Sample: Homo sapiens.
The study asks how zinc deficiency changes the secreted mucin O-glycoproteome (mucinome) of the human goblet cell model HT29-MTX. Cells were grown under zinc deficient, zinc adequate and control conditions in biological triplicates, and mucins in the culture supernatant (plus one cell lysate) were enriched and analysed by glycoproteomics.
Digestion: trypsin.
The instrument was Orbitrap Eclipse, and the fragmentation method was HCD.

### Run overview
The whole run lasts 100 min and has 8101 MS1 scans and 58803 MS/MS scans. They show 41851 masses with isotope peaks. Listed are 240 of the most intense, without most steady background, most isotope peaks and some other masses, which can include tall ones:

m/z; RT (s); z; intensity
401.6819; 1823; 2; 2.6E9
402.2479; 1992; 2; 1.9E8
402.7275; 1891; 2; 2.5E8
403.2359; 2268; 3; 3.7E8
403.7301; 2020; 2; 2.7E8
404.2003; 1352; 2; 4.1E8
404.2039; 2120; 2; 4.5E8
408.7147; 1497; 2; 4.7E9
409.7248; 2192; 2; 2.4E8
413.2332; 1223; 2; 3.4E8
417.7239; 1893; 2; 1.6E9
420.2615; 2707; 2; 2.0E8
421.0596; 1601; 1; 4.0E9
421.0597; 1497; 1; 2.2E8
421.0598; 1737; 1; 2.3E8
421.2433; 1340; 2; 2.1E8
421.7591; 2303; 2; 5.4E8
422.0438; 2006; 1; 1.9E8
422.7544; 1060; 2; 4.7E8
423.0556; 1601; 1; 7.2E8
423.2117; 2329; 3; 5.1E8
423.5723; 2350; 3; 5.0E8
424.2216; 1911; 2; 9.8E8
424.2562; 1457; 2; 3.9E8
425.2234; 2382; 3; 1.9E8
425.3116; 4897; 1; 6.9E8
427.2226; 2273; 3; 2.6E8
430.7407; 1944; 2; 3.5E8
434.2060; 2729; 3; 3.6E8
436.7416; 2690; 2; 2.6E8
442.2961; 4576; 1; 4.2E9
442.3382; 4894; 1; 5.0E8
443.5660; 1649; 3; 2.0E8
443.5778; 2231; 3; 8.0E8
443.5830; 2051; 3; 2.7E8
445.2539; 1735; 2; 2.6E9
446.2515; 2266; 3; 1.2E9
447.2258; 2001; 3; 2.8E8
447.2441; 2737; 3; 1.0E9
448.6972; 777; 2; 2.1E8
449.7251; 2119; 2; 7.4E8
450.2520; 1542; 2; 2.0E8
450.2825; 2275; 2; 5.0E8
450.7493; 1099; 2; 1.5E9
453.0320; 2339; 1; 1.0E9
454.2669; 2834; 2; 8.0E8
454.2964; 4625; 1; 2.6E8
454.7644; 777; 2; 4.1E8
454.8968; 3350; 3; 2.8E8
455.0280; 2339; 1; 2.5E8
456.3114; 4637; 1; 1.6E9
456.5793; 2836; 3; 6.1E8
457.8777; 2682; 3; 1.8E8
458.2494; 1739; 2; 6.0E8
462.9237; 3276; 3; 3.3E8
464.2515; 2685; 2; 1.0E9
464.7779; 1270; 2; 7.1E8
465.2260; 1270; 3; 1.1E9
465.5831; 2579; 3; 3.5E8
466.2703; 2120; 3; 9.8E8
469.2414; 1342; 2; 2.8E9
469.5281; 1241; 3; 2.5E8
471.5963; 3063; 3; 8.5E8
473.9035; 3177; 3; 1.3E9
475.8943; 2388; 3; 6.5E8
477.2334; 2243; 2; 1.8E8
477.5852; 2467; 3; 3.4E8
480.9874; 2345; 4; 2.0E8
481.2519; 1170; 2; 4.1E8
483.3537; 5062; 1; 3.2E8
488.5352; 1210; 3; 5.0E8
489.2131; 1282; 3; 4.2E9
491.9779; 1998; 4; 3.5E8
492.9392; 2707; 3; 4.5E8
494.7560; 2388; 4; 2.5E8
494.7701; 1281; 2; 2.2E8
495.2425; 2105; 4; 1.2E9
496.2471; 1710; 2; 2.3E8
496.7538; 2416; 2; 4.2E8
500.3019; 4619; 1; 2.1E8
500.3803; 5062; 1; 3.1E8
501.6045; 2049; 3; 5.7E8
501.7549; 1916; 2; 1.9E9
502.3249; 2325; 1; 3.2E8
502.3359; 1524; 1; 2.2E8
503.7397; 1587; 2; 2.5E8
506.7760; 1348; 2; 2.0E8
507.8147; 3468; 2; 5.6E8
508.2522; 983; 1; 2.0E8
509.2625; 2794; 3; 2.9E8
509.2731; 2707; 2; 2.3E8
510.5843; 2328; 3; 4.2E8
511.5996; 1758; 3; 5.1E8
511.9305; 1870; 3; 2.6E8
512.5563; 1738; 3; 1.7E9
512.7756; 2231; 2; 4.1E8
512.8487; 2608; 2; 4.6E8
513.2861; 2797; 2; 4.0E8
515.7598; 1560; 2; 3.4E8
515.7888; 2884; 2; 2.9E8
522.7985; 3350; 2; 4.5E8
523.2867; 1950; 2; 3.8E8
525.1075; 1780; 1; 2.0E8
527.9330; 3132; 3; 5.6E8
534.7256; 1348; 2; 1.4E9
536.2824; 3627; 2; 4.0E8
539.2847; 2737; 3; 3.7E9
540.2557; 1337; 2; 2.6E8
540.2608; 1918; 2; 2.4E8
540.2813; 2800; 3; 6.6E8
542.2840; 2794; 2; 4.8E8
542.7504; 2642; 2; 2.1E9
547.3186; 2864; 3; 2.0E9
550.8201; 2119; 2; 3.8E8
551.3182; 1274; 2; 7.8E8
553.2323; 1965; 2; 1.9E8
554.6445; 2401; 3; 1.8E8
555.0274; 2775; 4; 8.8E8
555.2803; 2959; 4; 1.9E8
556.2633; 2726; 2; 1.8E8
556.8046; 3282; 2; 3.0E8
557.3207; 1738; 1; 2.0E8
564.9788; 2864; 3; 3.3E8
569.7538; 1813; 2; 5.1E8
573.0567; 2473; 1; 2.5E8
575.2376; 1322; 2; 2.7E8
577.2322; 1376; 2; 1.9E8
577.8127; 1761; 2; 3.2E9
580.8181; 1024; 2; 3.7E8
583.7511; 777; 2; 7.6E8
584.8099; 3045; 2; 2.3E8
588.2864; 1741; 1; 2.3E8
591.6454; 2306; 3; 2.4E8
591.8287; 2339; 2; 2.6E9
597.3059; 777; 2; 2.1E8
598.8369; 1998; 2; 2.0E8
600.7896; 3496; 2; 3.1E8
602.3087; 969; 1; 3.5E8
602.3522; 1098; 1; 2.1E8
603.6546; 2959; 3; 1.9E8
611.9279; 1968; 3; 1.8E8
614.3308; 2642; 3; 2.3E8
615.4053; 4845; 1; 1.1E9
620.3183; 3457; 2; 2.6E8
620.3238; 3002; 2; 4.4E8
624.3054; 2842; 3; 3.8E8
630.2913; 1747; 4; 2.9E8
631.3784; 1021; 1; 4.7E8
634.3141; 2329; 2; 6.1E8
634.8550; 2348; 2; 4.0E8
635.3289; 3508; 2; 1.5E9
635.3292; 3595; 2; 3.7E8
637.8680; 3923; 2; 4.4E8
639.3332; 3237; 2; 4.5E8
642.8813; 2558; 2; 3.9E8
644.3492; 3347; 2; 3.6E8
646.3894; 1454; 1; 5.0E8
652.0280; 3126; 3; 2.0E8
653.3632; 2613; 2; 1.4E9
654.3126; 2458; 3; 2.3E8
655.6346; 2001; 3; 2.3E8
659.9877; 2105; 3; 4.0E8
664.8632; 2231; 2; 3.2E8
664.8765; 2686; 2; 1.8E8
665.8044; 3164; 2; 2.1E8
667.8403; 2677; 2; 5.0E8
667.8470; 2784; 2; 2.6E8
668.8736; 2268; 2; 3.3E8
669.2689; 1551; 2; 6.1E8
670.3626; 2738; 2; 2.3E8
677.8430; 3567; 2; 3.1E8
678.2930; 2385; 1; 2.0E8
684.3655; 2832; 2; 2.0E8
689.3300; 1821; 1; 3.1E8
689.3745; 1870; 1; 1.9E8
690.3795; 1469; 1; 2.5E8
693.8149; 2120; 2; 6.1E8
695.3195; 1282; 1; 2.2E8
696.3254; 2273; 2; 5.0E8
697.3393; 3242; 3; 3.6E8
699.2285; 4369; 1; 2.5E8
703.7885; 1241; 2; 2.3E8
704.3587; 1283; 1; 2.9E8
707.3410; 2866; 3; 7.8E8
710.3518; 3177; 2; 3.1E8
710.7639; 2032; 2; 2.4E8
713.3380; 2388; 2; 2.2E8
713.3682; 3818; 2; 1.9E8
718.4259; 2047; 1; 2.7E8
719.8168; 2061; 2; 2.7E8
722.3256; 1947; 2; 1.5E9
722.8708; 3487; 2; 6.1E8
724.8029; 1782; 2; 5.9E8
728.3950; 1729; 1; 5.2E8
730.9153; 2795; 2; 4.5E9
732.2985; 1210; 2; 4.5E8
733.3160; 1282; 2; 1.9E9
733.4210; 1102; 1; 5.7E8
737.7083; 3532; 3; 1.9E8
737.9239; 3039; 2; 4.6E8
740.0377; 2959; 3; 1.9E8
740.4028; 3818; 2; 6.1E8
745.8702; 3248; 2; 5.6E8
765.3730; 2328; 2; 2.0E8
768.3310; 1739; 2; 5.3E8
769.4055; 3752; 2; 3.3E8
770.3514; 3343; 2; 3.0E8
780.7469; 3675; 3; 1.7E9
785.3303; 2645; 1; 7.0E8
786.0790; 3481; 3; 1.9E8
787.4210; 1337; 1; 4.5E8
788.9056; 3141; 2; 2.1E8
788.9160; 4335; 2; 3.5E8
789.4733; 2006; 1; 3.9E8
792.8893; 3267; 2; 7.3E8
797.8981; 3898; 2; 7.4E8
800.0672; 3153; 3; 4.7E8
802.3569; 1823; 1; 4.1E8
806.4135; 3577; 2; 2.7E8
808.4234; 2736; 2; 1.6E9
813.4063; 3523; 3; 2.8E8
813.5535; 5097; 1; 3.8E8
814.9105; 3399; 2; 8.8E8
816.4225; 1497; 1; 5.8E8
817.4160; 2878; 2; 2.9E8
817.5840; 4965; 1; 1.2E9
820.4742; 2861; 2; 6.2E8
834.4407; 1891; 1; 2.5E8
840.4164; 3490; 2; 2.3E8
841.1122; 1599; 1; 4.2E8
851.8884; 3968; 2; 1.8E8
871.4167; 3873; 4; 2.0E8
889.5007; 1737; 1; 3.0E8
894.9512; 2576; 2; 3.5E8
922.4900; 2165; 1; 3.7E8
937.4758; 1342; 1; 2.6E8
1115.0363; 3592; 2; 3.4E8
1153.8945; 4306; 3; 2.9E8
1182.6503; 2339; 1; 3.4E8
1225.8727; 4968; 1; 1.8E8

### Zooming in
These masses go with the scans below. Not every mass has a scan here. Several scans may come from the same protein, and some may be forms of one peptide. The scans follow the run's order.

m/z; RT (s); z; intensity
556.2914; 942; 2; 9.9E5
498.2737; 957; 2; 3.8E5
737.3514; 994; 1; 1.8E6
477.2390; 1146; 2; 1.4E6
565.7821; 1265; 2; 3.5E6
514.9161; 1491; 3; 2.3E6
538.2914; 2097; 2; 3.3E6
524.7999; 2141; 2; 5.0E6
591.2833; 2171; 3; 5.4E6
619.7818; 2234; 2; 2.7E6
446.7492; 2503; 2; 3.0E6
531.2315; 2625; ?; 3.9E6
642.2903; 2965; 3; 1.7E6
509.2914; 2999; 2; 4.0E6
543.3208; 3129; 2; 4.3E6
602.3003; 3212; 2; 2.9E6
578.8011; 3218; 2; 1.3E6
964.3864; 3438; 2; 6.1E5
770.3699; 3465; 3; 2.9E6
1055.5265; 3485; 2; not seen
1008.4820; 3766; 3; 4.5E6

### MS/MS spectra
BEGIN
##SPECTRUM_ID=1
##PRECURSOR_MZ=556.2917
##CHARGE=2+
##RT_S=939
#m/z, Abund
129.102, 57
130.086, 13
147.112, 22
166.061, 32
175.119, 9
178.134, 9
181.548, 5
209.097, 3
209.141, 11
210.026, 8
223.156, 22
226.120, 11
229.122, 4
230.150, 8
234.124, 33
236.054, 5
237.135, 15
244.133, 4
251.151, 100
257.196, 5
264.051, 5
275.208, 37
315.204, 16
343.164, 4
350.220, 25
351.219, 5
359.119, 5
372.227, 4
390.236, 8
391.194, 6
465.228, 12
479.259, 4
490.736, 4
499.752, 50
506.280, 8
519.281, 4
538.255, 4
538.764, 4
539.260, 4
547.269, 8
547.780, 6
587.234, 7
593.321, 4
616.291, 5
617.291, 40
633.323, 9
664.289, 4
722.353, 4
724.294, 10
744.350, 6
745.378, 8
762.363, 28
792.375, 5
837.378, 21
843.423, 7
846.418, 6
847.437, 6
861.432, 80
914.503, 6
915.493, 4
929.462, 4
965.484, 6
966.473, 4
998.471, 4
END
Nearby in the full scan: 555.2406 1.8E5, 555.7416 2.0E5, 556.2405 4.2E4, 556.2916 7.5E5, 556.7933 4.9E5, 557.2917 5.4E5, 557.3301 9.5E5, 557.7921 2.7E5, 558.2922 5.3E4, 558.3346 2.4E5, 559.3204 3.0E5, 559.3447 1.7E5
Interpreted peaks:
- 147.112: y1 +K
- 275.208: y2 +K
- 390.236: y3 +D
- 519.281: y4 +E
- 633.323: y5 +N
- 762.363: y6 +E
- 861.432: y7 +V
- 499.752: y8²⁺ +H
- 251.151: b2 +LH
- 350.220: b3 +V
- 479.259: b4 +E
- 722.353: b6 +NE
- 837.378: b7 +D
- 965.484: b8 +K
- 129.102: y1-H2O
- 130.086: y1-NH3
- 257.196: y2-H2O
- 372.227: y3-H2O
- 616.291: y5-NH3
- 744.350: y6-H2O
- 843.423: y7-H2O
- 490.736: y8-H2O²⁺
- 223.156: a2
- 547.780: p-NH3²⁺
- 209.141: HV-CO internal
- 237.135: HV internal
- 244.133: DK internal
- 343.164: VEN internal
- 359.119: NED internal
Leading candidate: LHVENEDKK
Confidence: secure
Protein: Coatomer subunit delta (ARCN1, P48444)

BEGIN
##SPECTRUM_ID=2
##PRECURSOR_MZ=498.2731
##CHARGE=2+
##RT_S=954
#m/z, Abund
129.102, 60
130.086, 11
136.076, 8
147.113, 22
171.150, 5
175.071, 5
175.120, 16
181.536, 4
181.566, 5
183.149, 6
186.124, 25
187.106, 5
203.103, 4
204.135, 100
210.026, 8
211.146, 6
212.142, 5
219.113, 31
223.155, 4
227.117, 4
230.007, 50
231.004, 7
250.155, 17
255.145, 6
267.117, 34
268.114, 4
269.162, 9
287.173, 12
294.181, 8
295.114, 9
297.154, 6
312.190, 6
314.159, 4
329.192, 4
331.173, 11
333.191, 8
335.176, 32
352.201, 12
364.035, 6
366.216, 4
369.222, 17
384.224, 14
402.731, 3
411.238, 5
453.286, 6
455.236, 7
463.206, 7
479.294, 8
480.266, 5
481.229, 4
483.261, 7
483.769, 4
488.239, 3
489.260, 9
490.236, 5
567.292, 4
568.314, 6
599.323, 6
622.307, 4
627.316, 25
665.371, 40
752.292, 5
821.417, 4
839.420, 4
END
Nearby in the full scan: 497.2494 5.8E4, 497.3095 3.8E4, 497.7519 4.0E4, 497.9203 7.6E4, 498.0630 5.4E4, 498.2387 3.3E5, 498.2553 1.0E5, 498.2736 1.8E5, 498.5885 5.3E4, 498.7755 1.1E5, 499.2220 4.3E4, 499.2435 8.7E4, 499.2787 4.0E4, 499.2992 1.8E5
Interpreted peaks:
- 175.120: y1 +R
- 369.222: y3 +PP
- 568.314: y5 +AQ
- 665.371: y6 +P
- 333.191: y6²⁺
- 411.238: y7²⁺ +R
- 175.071: b2 +SS
- 331.173: b3 +R
- 627.316: b6 +PAQ
- 314.159: b6²⁺
- 821.417: b8 +PP
- 255.145: y2-NH3
- 352.201: y3-NH3
- 402.731: y7-NH3²⁺
- 599.323: a6
- 489.260: p-H2O²⁺
- 297.154: PAQ internal
Leading candidate: SSRPAQPPR
Confidence: probable
Protein: Glycosylated lysosomal membrane protein (GLMP, Q8WWB7)

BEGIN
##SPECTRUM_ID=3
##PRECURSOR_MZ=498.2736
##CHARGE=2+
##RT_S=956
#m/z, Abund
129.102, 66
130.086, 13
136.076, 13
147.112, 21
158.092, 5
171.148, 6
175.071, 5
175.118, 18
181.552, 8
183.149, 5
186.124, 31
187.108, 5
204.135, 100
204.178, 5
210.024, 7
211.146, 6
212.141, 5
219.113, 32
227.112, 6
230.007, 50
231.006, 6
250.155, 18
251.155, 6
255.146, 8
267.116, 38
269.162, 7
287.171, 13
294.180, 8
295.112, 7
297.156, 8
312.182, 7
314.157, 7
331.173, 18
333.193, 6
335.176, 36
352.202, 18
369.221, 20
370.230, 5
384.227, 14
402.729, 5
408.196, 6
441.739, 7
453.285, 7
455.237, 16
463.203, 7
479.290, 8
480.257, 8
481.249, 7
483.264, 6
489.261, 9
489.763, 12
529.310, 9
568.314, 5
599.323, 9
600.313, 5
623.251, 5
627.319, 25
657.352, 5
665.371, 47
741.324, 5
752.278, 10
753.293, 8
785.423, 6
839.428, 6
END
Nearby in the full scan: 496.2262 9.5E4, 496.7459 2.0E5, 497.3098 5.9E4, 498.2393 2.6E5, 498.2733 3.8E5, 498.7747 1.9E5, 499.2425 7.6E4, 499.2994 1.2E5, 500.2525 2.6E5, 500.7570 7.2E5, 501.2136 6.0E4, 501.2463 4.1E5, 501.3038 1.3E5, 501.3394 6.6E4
The same precursor as scan 2 and at about the same time. Shared peaks include scan 2's b2, b3, b6, y1, y3, y5, y6 and y6²⁺.
Interpreted peaks:
- 175.118: y1 +R
- 369.221: y3 +PP
- 568.314: y5 +AQ
- 665.371: y6 +P
- 333.193: y6²⁺
- 175.071: b2 +SS
- 331.173: b3 +R
- 627.319: b6 +PAQ
- 158.092: y1-NH3
- 255.146: y2-NH3
- 352.202: y3-NH3
- 480.257: y4-NH3
- 402.729: y7-NH3²⁺
- 481.249: b5-H2O
- 599.323: a6
- 489.261: p-H2O²⁺
- 489.763: p-NH3²⁺
- 297.156: PAQ internal
Leading candidate: SSRPAQPPR
Confidence: probable
Protein: Glycosylated lysosomal membrane protein (GLMP, Q8WWB7)

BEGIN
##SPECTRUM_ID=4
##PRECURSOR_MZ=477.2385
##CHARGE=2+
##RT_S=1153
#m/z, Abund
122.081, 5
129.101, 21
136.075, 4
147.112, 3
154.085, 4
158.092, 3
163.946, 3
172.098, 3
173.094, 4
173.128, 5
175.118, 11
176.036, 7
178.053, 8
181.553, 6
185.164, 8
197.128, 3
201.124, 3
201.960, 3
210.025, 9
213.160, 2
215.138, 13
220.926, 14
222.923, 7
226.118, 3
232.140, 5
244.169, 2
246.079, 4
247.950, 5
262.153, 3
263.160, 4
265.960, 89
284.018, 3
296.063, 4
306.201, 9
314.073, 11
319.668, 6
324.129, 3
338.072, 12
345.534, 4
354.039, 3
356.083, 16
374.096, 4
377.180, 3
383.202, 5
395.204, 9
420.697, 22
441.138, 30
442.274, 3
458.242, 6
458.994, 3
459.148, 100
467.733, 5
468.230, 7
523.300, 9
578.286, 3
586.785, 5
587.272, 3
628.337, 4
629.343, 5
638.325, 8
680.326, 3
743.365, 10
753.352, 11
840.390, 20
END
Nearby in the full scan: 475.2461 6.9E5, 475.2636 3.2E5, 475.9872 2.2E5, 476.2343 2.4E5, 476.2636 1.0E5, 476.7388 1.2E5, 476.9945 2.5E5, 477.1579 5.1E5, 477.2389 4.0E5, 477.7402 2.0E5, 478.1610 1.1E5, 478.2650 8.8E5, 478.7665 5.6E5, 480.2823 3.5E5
Interpreted peaks:
- 175.118: y1 +R
- 232.140: y2 +G
- 395.204: y3 +Y
- 523.300: y4 +K
- 262.153: y4²⁺
- 638.325: y5 +D
- 319.668: y5²⁺
- 753.352: y6 +D
- 377.180: y6²⁺
- 840.390: y7 +S
- 420.697: y7²⁺
- 201.124: b2 +IS
- 158.092: y1-NH3
- 173.128: a2
- 468.230: p-H2O²⁺
- 136.075: immonium Y
Leading candidate: ISDDKYGR
Confidence: secure
Protein: Coatomer subunit delta (ARCN1, P48444)

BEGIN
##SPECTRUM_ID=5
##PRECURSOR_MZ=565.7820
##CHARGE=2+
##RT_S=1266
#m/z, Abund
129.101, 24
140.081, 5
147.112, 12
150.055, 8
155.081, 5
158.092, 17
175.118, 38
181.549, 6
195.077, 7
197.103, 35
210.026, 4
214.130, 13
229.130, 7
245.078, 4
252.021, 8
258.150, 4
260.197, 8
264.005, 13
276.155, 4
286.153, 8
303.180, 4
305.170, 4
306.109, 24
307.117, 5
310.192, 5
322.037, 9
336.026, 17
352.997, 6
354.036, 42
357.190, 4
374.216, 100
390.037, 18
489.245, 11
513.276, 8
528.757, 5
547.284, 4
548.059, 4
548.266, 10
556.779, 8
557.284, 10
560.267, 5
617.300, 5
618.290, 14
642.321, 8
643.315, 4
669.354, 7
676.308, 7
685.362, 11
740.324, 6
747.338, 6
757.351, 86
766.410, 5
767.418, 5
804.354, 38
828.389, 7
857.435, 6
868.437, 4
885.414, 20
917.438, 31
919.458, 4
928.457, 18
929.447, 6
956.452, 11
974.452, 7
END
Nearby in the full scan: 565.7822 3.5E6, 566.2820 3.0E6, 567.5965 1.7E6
Interpreted peaks:
- 175.118: y1 +R
- 303.180: y3 +GA
- 374.216: y4 +A
- 489.245: y5 +D
- 618.290: y6 +E
- 747.338: y7 +E
- 804.354: y8 +G
- 917.438: y9 +L
- 214.130: b2 +GR
- 513.276: b5 +LGE
- 642.321: b6 +E
- 757.351: b7 +D
- 828.389: b8 +A
- 885.414: b9 +G
- 956.452: b10 +A
- 158.092: y1-NH3
- 229.130: y2-NH3
- 286.153: y3-NH3
- 357.190: y4-NH3
- 528.757: y10-NH3²⁺
- 197.103: b2-NH3
- 310.192: b3-NH3
- 740.324: b7-NH3
- 928.457: a10
- 556.779: p-H2O²⁺
- 245.078: ED internal
- 557.284: p-H2O²⁺+i
Leading candidate: GRLGEEDAGAR
Confidence: secure
Protein: Myosin-14 (MYH14, Q7Z406)

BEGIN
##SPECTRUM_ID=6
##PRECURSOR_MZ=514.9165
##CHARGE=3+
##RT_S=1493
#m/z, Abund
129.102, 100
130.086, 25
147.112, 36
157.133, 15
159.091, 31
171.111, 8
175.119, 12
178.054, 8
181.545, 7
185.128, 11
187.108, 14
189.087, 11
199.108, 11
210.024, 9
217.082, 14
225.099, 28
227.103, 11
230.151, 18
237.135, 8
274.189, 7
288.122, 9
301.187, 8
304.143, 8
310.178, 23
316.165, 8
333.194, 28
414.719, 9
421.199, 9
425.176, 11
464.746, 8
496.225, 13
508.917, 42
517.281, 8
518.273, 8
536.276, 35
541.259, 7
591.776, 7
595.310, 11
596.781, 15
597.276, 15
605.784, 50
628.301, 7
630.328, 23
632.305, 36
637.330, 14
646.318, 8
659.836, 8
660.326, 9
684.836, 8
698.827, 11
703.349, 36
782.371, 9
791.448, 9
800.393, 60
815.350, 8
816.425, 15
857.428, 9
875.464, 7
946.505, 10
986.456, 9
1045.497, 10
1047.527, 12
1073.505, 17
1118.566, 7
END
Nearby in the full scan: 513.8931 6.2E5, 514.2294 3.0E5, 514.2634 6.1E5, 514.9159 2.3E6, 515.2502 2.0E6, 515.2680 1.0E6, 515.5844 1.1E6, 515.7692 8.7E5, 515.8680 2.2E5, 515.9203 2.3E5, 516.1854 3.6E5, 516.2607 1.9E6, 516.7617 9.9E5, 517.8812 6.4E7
Interpreted peaks:
- 147.112: y1 +K
- 333.194: y2 +W
- 1047.527: y8
- 1118.566: y9 +A
- 595.310: y10²⁺ +A
- 659.836: y11²⁺ +E
- 703.349: y12²⁺ +S
- 225.099: b2 +HS
- 425.176: b4 +EA
- 496.225: b5 +A
- 597.276: b6 +T
- 541.259: b10²⁺
- 605.784: b11²⁺ +E
- 698.827: b12²⁺ +W
- 129.102: y1-H2O
- 130.086: y1-NH3
- 316.165: y2-NH3
- 857.428: y6-H2O
- 464.746: y7-H2O²⁺
- 596.781: b11-H2O²⁺
- 508.917: p-H2O³⁺
- 288.122: SEA internal
- 159.091: immonium W
Leading candidate: HSEAATAQREEWK
Confidence: secure
Protein: Heterogeneous nuclear ribonucleoprotein D0 (HNRNPD, Q14103)

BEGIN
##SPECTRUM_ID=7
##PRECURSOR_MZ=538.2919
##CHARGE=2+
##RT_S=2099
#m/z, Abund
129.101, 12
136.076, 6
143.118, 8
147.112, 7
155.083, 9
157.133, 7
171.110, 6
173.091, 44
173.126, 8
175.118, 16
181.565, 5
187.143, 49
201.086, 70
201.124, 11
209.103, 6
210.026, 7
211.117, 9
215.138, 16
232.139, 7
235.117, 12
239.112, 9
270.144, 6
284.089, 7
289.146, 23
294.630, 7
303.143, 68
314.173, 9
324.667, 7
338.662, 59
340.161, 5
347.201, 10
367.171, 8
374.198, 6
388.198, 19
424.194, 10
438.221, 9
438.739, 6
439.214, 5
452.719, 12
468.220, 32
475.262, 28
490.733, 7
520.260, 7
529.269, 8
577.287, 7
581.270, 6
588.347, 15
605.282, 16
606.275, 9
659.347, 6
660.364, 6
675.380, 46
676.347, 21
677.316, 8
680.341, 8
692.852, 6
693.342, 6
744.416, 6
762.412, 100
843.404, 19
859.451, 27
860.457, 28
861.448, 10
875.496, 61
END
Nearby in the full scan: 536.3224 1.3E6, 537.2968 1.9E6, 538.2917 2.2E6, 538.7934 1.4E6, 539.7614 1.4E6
Interpreted peaks:
- 175.118: y1 +R
- 347.201: y3 +TA
- 475.262: y4 +Q
- 588.347: y5 +L
- 675.380: y6 +S
- 762.412: y7 +S
- 875.496: y8 +L
- 201.086: b2 +AE
- 314.173: b3 +L
- 173.091: a2
Leading candidate: AELSSLQTAR
Confidence: secure
Protein: Myosin-14 (MYH14, Q7Z406)

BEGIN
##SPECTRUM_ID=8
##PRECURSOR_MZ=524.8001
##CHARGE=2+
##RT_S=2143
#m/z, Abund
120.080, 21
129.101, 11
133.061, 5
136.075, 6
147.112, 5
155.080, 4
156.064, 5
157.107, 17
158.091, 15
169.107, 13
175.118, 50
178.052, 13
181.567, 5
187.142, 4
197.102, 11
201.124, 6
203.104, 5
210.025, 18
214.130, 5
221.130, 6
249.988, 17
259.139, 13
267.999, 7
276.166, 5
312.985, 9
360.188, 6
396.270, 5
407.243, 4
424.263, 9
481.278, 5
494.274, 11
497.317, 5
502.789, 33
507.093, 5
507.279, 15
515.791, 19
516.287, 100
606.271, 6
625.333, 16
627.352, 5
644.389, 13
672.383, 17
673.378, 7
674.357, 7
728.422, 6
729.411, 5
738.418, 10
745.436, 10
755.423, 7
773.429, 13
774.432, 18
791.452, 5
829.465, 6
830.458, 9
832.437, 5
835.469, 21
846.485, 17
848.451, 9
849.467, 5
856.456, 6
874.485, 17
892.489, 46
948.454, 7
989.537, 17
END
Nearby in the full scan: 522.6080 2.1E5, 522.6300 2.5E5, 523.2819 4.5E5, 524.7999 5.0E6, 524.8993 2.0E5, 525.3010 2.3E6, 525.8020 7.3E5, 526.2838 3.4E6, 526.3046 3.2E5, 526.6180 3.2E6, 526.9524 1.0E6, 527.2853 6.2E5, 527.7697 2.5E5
Interpreted peaks:
- 175.118: y1 +R
- 276.166: y2 +T
- 625.333: y5 +TFT
- 738.418: y6 +L
- 835.469: y7 +P
- 892.489: y8 +G
- 214.130: b2 +RG
- 424.263: b4 +PL
- 672.383: b6 +TF
- 773.429: b7 +T
- 874.485: b8 +T
- 157.107: y1-H2O
- 158.091: y1-NH3
- 259.139: y2-NH3
- 360.188: y3-NH3
- 197.102: b2-NH3
- 407.243: b4-NH3
- 755.423: b7-H2O
- 856.456: b8-H2O
- 396.270: a4
- 644.389: a6
- 745.436: a7
- 846.485: a8
- 515.791: p-H2O²⁺
- 516.287: p-NH3²⁺
- 155.080: GP internal
- 203.104: TT internal
- 120.080: immonium F
Leading candidate: RGPLTFTTR
Confidence: secure
Protein: Myosin-14 (MYH14, Q7Z406)

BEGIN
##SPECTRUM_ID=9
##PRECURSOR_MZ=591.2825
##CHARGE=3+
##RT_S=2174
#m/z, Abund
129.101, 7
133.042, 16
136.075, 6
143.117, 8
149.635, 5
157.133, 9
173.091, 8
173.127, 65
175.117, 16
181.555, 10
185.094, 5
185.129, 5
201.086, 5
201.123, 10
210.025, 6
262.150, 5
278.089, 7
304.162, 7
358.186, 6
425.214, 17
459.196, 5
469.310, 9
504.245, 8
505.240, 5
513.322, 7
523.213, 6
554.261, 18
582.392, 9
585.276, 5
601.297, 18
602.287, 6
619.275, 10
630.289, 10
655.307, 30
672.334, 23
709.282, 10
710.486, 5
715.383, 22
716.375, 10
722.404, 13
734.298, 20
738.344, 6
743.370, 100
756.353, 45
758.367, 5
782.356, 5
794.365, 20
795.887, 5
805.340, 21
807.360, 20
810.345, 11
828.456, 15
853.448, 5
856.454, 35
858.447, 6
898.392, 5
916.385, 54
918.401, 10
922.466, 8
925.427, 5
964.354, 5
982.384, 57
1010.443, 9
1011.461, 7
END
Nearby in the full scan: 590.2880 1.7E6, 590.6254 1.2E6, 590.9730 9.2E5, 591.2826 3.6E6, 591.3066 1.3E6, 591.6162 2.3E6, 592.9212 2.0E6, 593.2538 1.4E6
Interpreted peaks:
- 175.117: y1 +R
- 262.150: y2 +S
- 425.214: y3 +Y
- 554.261: y4 +E
- 655.307: y5 +T
- 756.353: y6 +T
- 916.385: y7 +C[Carbamidomethyl]
- 601.297: b5
- 672.334: b6 +A
- 743.370: b7 +A
- 856.454: b8 +I
- 738.344: y6-H2O
- 1011.461: y8-H2O
- 828.456: a8
- 585.276: p-H2O³⁺
- 157.133: AI-CO internal
- 185.129: AI internal
- 133.042: immonium C(cam)
- 136.075: immonium Y
Leading candidate: ITRDDAAIC[Carbamidomethyl]TTEYSR
Confidence: secure
Protein: Laminin subunit alpha-5 (LAMA5, O15230)

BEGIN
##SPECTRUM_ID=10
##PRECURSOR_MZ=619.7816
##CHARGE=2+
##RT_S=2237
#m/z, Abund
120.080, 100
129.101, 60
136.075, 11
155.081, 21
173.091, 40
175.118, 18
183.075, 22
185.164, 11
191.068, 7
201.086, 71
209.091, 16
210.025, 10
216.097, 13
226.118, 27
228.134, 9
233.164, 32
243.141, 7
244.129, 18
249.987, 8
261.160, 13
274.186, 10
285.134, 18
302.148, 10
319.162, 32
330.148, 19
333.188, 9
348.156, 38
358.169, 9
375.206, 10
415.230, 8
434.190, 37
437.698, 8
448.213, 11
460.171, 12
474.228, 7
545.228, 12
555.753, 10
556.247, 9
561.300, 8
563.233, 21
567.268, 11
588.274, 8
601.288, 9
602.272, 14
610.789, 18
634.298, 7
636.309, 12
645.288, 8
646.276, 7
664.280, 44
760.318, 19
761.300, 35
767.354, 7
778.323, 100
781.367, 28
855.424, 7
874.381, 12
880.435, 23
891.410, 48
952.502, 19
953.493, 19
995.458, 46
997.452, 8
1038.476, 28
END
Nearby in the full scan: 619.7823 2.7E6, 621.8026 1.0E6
Interpreted peaks:
- 191.068: y2 +GD
- 319.162: y3 +K
- 434.190: y4 +D
- 563.233: y5 +E
- 664.280: y6 +T
- 778.323: y7 +N
- 891.410: y8 +L
- 1038.476: y9 +F
- 201.086: b2 +EA
- 348.156: b3 +F
- 646.276: y6-H2O
- 760.318: y7-H2O
- 761.300: y7-NH3
- 874.381: y8-NH3
- 437.698: y8-NH3²⁺
- 183.075: b2-H2O
- 330.148: b3-H2O
- 173.091: a2
- 216.097: NT internal
- 228.134: LN internal
- 233.164: FL-CO internal
- 244.129: DK internal
- 261.160: FL internal
- 375.206: FLN internal
- 460.171: NTED internal
- 120.080: immonium F
Leading candidate: EAFLNTEDKGD
Confidence: secure
Protein: Spectrin alpha chain, non-erythrocytic 1 (SPTAN1, Q13813)

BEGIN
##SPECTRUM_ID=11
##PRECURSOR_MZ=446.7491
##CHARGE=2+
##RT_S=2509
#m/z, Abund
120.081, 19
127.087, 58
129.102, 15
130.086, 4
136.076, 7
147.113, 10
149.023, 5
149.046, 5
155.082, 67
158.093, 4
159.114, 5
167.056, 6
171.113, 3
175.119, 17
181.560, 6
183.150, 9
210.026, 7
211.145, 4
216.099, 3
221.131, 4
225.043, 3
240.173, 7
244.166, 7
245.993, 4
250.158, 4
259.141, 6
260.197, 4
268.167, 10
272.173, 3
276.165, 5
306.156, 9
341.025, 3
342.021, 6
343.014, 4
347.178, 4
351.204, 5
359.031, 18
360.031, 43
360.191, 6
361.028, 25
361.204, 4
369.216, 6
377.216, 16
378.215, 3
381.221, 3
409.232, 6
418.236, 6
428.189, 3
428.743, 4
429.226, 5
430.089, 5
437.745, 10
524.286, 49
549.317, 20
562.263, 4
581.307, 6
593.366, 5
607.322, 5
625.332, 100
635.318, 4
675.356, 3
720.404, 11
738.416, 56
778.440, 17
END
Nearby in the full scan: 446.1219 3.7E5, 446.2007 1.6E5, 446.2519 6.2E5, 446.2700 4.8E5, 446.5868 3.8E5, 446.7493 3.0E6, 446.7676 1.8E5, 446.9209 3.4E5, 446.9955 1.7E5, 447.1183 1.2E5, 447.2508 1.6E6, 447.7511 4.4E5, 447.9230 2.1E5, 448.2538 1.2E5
Relative to scan 8, the neutral mass is about 156.10 Da lighter. Shared peaks include scan 8's y1, y2, y5 and y6. Moved by the same mass: that scan's b4 to 268.167 (b3 here).
Interpreted peaks:
- 175.119: y1 +R
- 276.165: y2 +T
- 377.216: y3 +T
- 524.286: y4 +F
- 625.332: y5 +T
- 738.416: y6 +L
- 418.236: y7²⁺ +P
- 155.082: b2 +GP
- 268.167: b3 +L
- 369.216: b4 +T
- 158.093: y1-NH3
- 259.141: y2-NH3
- 360.191: y3-NH3
- 607.322: y5-H2O
- 720.404: y6-H2O
- 361.204: y6-NH3²⁺
- 409.232: y7-H2O²⁺
- 250.158: b3-H2O
- 351.204: b4-H2O
- 127.087: a2
- 240.173: a3
- 437.745: p-H2O²⁺
- 183.150: PL-CO internal
- 211.145: PL internal
- 120.081: immonium F
Leading candidate: GPLTFTTR
Confidence: secure
Protein: Myosin-14 (MYH14, Q7Z406)

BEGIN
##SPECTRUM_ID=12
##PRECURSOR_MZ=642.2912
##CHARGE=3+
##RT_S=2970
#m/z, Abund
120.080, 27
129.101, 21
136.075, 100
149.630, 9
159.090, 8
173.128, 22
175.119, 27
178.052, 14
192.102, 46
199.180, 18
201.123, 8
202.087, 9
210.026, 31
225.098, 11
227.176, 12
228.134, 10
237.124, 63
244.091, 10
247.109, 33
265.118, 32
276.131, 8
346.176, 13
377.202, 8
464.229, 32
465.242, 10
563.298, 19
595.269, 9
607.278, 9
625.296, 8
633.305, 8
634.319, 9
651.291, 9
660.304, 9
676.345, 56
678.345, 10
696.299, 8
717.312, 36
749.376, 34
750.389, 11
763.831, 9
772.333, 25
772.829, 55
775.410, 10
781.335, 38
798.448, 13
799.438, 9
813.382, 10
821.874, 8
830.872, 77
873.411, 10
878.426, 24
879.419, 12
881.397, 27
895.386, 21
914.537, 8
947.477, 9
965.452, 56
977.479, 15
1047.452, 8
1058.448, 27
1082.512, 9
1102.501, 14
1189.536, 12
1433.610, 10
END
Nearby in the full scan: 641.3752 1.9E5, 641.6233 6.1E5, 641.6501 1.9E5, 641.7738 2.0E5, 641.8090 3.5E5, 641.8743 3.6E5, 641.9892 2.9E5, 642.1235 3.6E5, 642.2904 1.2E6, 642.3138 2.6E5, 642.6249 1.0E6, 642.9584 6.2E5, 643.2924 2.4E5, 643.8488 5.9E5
Interpreted peaks:
- 175.119: y1 +R
- 377.202: y3 +CV
- 464.229: y4 +S
- 563.298: y5 +V
- 749.376: y6 +W
- 878.426: y7 +E
- 965.452: y8 +S
- 1102.501: y9 +H
- 1189.536: y10 +S
- 595.269: y10²⁺
- 1433.610: y12 +DE
- 717.312: y12²⁺
- 781.335: y13²⁺ +Q
- 830.872: y14²⁺ +V
- 881.397: y15²⁺ +T
- 265.118: b2 +YT
- 607.278: b5 +VQD
- 1047.452: b9
- 651.291: y11-NH3²⁺
- 772.333: y13-H2O²⁺
- 772.829: y13-NH3²⁺
- 821.874: y14-H2O²⁺
- 247.109: b2-H2O
- 346.176: b3-H2O
- 237.124: a2
- 173.128: TV-CO internal
- 201.123: TV internal
- 225.098: SH internal
- 228.134: VQ internal
- 244.091: QD internal
- 136.075: immonium Y
- 159.090: immonium W
Leading candidate: YTVQDESHSEWVSCVR
Confidence: secure
Protein: Small ribosomal subunit protein RACK1 (RACK1, P63244)

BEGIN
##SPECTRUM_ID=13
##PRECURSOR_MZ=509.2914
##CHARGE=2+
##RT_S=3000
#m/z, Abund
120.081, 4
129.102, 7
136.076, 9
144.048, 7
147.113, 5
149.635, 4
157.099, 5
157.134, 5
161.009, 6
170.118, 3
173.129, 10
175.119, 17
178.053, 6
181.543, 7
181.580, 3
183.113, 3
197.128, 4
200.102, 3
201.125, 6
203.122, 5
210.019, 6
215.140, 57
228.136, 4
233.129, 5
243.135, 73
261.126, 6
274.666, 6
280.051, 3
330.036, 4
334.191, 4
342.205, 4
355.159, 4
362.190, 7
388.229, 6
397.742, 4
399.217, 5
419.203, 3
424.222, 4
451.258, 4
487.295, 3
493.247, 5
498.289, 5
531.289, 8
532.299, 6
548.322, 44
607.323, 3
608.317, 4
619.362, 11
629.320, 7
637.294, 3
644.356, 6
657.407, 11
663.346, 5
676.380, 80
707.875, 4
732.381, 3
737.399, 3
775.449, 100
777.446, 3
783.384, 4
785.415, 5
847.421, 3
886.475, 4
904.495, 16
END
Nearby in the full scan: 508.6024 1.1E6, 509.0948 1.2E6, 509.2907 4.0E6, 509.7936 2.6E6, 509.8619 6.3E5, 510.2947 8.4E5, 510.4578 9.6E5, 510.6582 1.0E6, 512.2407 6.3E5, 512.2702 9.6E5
Interpreted peaks:
- 175.119: y1 +R
- 548.322: y4 +PYL
- 274.666: y4²⁺
- 619.362: y5 +A
- 676.380: y6 +G
- 775.449: y7 +V
- 388.229: y7²⁺
- 904.495: y8 +E
- 243.135: b2 +LE
- 342.205: b3 +V
- 531.289: y4-NH3
- 886.475: y8-H2O
- 215.140: a2
- 129.102: VG-CO internal
- 157.099: VG internal
- 228.136: VGA internal
- 233.129: PY-CO internal
- 261.126: PY internal
- 136.076: immonium Y
Leading candidate: LEVGAPYLR
Confidence: secure
Protein: Protocadherin-1 (PCDH1, Q08174)

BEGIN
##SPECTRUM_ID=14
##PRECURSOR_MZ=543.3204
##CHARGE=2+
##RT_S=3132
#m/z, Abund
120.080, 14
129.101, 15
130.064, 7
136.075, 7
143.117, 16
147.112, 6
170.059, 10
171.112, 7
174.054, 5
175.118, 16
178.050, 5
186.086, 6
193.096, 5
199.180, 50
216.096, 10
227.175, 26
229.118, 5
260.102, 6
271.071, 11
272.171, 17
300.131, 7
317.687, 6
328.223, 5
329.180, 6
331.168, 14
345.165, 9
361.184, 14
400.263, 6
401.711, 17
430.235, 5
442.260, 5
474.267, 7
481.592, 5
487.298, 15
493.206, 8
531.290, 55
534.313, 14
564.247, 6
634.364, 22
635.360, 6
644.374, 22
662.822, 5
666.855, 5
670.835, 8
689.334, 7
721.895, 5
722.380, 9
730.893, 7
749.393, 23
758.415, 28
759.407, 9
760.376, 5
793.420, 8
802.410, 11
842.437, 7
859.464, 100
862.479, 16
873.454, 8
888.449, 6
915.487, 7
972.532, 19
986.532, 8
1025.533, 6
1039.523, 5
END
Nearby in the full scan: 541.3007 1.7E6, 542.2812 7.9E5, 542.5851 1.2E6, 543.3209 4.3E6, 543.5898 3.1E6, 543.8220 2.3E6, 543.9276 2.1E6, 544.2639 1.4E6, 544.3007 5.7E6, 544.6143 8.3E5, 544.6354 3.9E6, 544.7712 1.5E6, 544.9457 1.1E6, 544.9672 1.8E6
Interpreted peaks:
- 175.118: y1 +R
- 361.184: y3 +GE
- 474.267: y4 +L
- 531.290: y5 +G
- 644.374: y6 +L
- 758.415: y7 +N
- 859.464: y8 +T
- 430.235: y8²⁺
- 227.175: b2 +LL
- 328.223: b3 +T
- 442.260: b4 +N
- 842.437: y8-NH3
- 199.180: a2
- 534.313: p-H2O²⁺
- 143.117: LG-CO internal
- 171.112: LG internal
- 216.096: TN internal
- 329.180: LTN internal
Leading candidate: LLTNLGLGER
Confidence: secure
Protein: Zinc transporter ZIP10 (SLC39A10, Q9ULF5)

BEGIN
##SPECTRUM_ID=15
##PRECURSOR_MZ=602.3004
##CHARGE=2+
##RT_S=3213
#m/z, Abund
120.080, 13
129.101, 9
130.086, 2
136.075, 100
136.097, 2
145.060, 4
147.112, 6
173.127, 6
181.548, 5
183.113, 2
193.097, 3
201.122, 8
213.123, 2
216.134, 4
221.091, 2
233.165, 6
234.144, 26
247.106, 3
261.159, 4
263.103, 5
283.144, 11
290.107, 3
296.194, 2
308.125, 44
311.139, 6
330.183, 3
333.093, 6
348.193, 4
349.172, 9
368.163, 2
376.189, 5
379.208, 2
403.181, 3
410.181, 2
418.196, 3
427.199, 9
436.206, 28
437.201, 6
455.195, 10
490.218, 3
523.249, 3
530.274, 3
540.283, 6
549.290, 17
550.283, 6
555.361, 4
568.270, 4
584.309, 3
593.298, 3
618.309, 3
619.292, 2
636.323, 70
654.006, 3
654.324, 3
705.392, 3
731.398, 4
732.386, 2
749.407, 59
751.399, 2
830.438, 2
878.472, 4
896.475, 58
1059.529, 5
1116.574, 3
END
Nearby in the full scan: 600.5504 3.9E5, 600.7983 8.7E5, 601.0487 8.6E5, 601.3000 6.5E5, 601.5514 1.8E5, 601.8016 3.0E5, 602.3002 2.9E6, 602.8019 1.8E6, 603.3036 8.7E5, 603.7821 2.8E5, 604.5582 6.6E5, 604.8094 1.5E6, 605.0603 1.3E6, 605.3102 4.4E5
Interpreted peaks:
- 147.112: y1 +K
- 234.144: y2 +S
- 349.172: y3 +D
- 436.206: y4 +S
- 549.290: y5 +I
- 636.323: y6 +S
- 749.407: y7 +L
- 896.475: y8 +F
- 1059.529: y9 +Y
- 530.274: y9²⁺
- 1116.574: y10 +G
- 145.060: b2 +SG
- 308.125: b3 +Y
- 455.195: b4 +F
- 568.270: b5 +L
- 129.101: y1-H2O
- 130.086: y1-NH3
- 216.134: y2-H2O
- 418.196: y4-H2O
- 618.309: y6-H2O
- 619.292: y6-NH3
- 731.398: y7-H2O
- 732.386: y7-NH3
- 878.472: y8-H2O
- 427.199: a4
- 540.283: a5
- 593.298: p-H2O²⁺
- 173.127: LS-CO internal
- 183.113: LS-H2O internal
- 193.097: GY-CO internal
- 201.122: LS internal
- 221.091: GY internal
- 233.165: FL-CO internal
- 261.159: FL internal
- 283.144: YF-CO internal
- 311.139: YF internal
- 330.183: FLS-H2O internal
- 348.193: FLS internal
- 368.163: GYF internal
- 403.181: SISD internal
- 120.080: immonium F
- 136.075: immonium Y
Leading candidate: SGYFLSISDSK
Confidence: secure
Protein: Adhesion G-protein coupled receptor G6 (ADGRG6, Q86SQ4)

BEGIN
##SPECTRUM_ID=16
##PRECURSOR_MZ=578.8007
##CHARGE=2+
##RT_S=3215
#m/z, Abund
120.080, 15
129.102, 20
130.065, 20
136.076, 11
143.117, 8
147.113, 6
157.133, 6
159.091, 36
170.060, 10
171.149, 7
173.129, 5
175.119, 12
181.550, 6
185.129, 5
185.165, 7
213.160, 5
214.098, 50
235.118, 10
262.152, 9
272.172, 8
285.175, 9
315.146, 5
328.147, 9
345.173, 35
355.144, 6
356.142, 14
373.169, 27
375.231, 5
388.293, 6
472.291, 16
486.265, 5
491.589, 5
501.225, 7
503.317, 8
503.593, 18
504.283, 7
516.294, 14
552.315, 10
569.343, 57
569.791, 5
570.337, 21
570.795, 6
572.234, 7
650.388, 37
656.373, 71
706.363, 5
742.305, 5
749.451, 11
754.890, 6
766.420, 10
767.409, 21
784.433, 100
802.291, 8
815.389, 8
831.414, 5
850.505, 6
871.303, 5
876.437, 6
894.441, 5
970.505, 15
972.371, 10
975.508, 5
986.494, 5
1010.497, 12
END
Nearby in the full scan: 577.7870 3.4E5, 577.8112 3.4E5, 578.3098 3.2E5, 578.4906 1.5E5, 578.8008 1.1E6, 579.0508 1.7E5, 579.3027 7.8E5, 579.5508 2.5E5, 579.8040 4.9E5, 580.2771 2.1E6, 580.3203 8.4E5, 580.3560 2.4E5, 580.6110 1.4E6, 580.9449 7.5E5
Interpreted peaks:
- 175.119: y1 +R
- 262.152: y2 +S
- 472.291: y4 +PL
- 569.343: y5 +P
- 285.175: y5²⁺
- 656.373: y6 +S
- 784.433: y7 +Q
- 970.505: y8 +W
- 373.169: b2 +WW
- 501.225: b3 +Q
- 552.315: y5-NH3
- 766.420: y7-H2O
- 767.409: y7-NH3
- 345.173: a2
- 569.791: p-H2O²⁺
- 315.146: WQ internal
- 159.091: immonium W
Leading candidate: WWQSPPLSR
Confidence: secure
Protein: Laminin subunit alpha-5 (LAMA5, O15230)

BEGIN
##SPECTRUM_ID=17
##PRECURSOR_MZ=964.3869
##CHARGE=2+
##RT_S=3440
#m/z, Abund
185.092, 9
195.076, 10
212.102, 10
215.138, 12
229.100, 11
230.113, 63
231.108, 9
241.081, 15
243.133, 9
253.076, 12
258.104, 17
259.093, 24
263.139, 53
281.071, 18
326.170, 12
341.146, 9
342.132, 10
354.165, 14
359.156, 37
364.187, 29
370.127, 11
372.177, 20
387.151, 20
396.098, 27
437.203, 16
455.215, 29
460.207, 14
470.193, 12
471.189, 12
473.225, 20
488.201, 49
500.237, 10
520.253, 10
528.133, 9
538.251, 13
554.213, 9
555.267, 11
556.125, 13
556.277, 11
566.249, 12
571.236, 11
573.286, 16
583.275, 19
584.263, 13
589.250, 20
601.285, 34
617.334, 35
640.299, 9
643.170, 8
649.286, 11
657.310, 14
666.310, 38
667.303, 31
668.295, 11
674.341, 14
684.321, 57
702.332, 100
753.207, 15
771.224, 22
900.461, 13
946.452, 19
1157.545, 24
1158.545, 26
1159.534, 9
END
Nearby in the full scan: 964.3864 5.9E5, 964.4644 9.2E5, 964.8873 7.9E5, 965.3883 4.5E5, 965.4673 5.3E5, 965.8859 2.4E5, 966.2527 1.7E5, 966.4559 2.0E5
Interpreted peaks:
- 617.334: y5
- 900.461: y7 +PW
- 1157.545: y9 +PC[Carbamidomethyl]
- 281.071: b2 +C[Pyro-carbamidomethyl]H
- 396.098: b3 +D
- 556.125: b4 +C[Carbamidomethyl]
- 643.170: b5 +S
- 771.224: b6 +Q
- 753.207: b6-H2O
- 253.076: a2
- 528.133: a4
- 1158.545: y9+i
Leading candidate: C[Pyro-carbamidomethyl]HDC[Carbamidomethyl]SQPC[Carbamidomethyl]PWPMIEK
Confidence: uncertain
Protein: Tumor necrosis factor receptor superfamily member 21 (TNFRSF21, O75509), if the peptide is right

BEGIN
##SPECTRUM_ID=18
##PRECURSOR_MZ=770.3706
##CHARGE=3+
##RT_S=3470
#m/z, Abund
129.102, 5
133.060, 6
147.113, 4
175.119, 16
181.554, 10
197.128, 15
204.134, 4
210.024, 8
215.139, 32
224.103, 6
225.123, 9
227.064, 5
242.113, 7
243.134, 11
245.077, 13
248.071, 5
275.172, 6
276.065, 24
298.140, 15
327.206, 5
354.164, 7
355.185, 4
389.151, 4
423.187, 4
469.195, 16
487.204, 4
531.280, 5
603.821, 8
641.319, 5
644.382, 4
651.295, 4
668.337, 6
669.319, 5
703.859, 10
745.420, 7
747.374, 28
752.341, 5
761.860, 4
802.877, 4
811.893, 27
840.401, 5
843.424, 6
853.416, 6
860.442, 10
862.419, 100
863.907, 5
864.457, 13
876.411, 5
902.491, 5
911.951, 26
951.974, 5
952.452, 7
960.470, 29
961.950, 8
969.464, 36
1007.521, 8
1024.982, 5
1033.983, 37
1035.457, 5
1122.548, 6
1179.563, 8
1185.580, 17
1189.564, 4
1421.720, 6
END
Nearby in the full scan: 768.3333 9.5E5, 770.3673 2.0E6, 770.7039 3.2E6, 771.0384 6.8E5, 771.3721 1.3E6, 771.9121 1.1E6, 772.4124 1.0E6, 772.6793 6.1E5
Interpreted peaks:
- 175.119: y1 +R
- 603.821: y10²⁺
- 668.337: y11²⁺ +E
- 703.859: y12²⁺ +A
- 747.374: y13²⁺ +S
- 811.893: y14²⁺ +E
- 862.419: y15²⁺ +T
- 911.951: y16²⁺ +V
- 969.464: y17²⁺ +D
- 1033.983: y18²⁺ +E
- 243.134: b2 +EL
- 487.204: b4 +ED
- 853.416: y15-H2O²⁺
- 960.470: y17-H2O²⁺
- 1024.982: y18-H2O²⁺
- 225.123: b2-H2O
- 354.164: b3-H2O
- 469.195: b4-H2O
- 215.139: a2
- 245.077: ED internal
Leading candidate: ELEDVTESAESMNREVTTLR
Confidence: secure
Protein: Myosin-14 (MYH14, Q7Z406)

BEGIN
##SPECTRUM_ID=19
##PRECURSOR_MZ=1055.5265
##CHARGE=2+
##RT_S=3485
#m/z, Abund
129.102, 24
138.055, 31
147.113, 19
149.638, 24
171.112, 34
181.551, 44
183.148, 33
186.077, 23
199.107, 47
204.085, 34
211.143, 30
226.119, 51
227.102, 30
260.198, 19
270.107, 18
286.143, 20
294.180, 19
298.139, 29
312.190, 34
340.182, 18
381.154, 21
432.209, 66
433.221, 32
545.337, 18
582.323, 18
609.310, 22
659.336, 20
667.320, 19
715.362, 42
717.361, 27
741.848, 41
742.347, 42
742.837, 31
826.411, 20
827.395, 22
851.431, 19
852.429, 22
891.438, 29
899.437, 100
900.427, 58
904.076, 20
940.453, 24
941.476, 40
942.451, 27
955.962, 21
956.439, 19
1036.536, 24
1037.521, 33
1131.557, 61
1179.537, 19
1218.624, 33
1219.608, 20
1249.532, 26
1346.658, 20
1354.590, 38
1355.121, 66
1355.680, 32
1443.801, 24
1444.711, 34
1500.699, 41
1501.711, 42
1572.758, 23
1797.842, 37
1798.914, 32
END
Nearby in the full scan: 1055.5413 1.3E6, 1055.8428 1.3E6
Interpreted peaks: -
Leading candidate: unidentified

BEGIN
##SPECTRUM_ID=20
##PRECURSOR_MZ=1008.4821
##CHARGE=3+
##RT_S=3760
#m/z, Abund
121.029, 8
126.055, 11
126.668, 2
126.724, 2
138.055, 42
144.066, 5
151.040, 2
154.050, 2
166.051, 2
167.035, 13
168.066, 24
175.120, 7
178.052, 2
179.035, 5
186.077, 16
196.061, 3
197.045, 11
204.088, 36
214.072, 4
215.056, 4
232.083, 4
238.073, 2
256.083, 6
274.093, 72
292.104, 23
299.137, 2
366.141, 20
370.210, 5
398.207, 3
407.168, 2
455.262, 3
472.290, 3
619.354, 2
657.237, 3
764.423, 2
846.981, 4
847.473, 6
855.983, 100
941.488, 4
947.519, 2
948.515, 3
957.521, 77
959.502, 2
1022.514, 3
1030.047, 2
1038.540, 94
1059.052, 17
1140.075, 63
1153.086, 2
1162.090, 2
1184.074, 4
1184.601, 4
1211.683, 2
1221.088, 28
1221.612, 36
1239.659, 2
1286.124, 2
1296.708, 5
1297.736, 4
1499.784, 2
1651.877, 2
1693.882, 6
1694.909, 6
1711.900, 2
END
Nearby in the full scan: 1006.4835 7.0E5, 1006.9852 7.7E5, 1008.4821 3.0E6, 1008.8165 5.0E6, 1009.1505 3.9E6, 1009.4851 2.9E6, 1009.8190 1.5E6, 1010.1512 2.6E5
Interpreted peaks: -
Leading candidate: unassigned

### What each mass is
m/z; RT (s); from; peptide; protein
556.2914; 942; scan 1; LHVENEDKK; ARCN1
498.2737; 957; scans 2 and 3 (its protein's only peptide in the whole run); SSRPAQPPR; GLMP (rests on one peptide)
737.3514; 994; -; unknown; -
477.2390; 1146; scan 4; ISDDKYGR; ARCN1
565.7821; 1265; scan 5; GRLGEEDAGAR; MYH14
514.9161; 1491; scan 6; HSEAATAQREEWK; HNRNPD
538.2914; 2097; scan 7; AELSSLQTAR; MYH14
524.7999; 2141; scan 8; RGPLTFTTR; MYH14
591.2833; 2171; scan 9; ITRDDAAIC[Carbamidomethyl]TTEYSR; LAMA5
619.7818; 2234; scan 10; EAFLNTEDKGD; SPTAN1
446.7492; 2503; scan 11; GPLTFTTR; MYH14
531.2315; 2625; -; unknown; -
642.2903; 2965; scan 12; YTVQDESHSEWVSCVR; RACK1
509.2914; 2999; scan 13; LEVGAPYLR; PCDH1
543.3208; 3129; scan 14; LLTNLGLGER; SLC39A10
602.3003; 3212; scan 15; SGYFLSISDSK; ADGRG6
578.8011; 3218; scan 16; WWQSPPLSR; LAMA5
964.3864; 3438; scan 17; C[Pyro-carbamidomethyl]HDC[Carbamidomethyl]SQPC[Carbamidomethyl]PWPMIEK (only a guess); TNFRSF21, if the peptide is right
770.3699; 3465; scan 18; ELEDVTESAESMNREVTTLR; MYH14
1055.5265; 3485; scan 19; unknown; -
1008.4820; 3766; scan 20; unknown; -

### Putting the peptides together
- Scans 1 and 4: 2 peptides of Coatomer subunit delta (ARCN1, P48444). These scans cover residues 305-312 and 315-323 of its 511 residues.
- Scans 5, 7, 8, 11 and 18: 5 peptides of Myosin-14 (MYH14, Q7Z406). These scans cover residues 1255-1264, 1816-1826, 1923-1942 and 1947-1955 of its 1995 residues.
- Scans 9 and 16: 2 peptides of Laminin subunit alpha-5 (LAMA5, O15230). These scans cover residues 127-135 and 207-221 of its 3695 residues.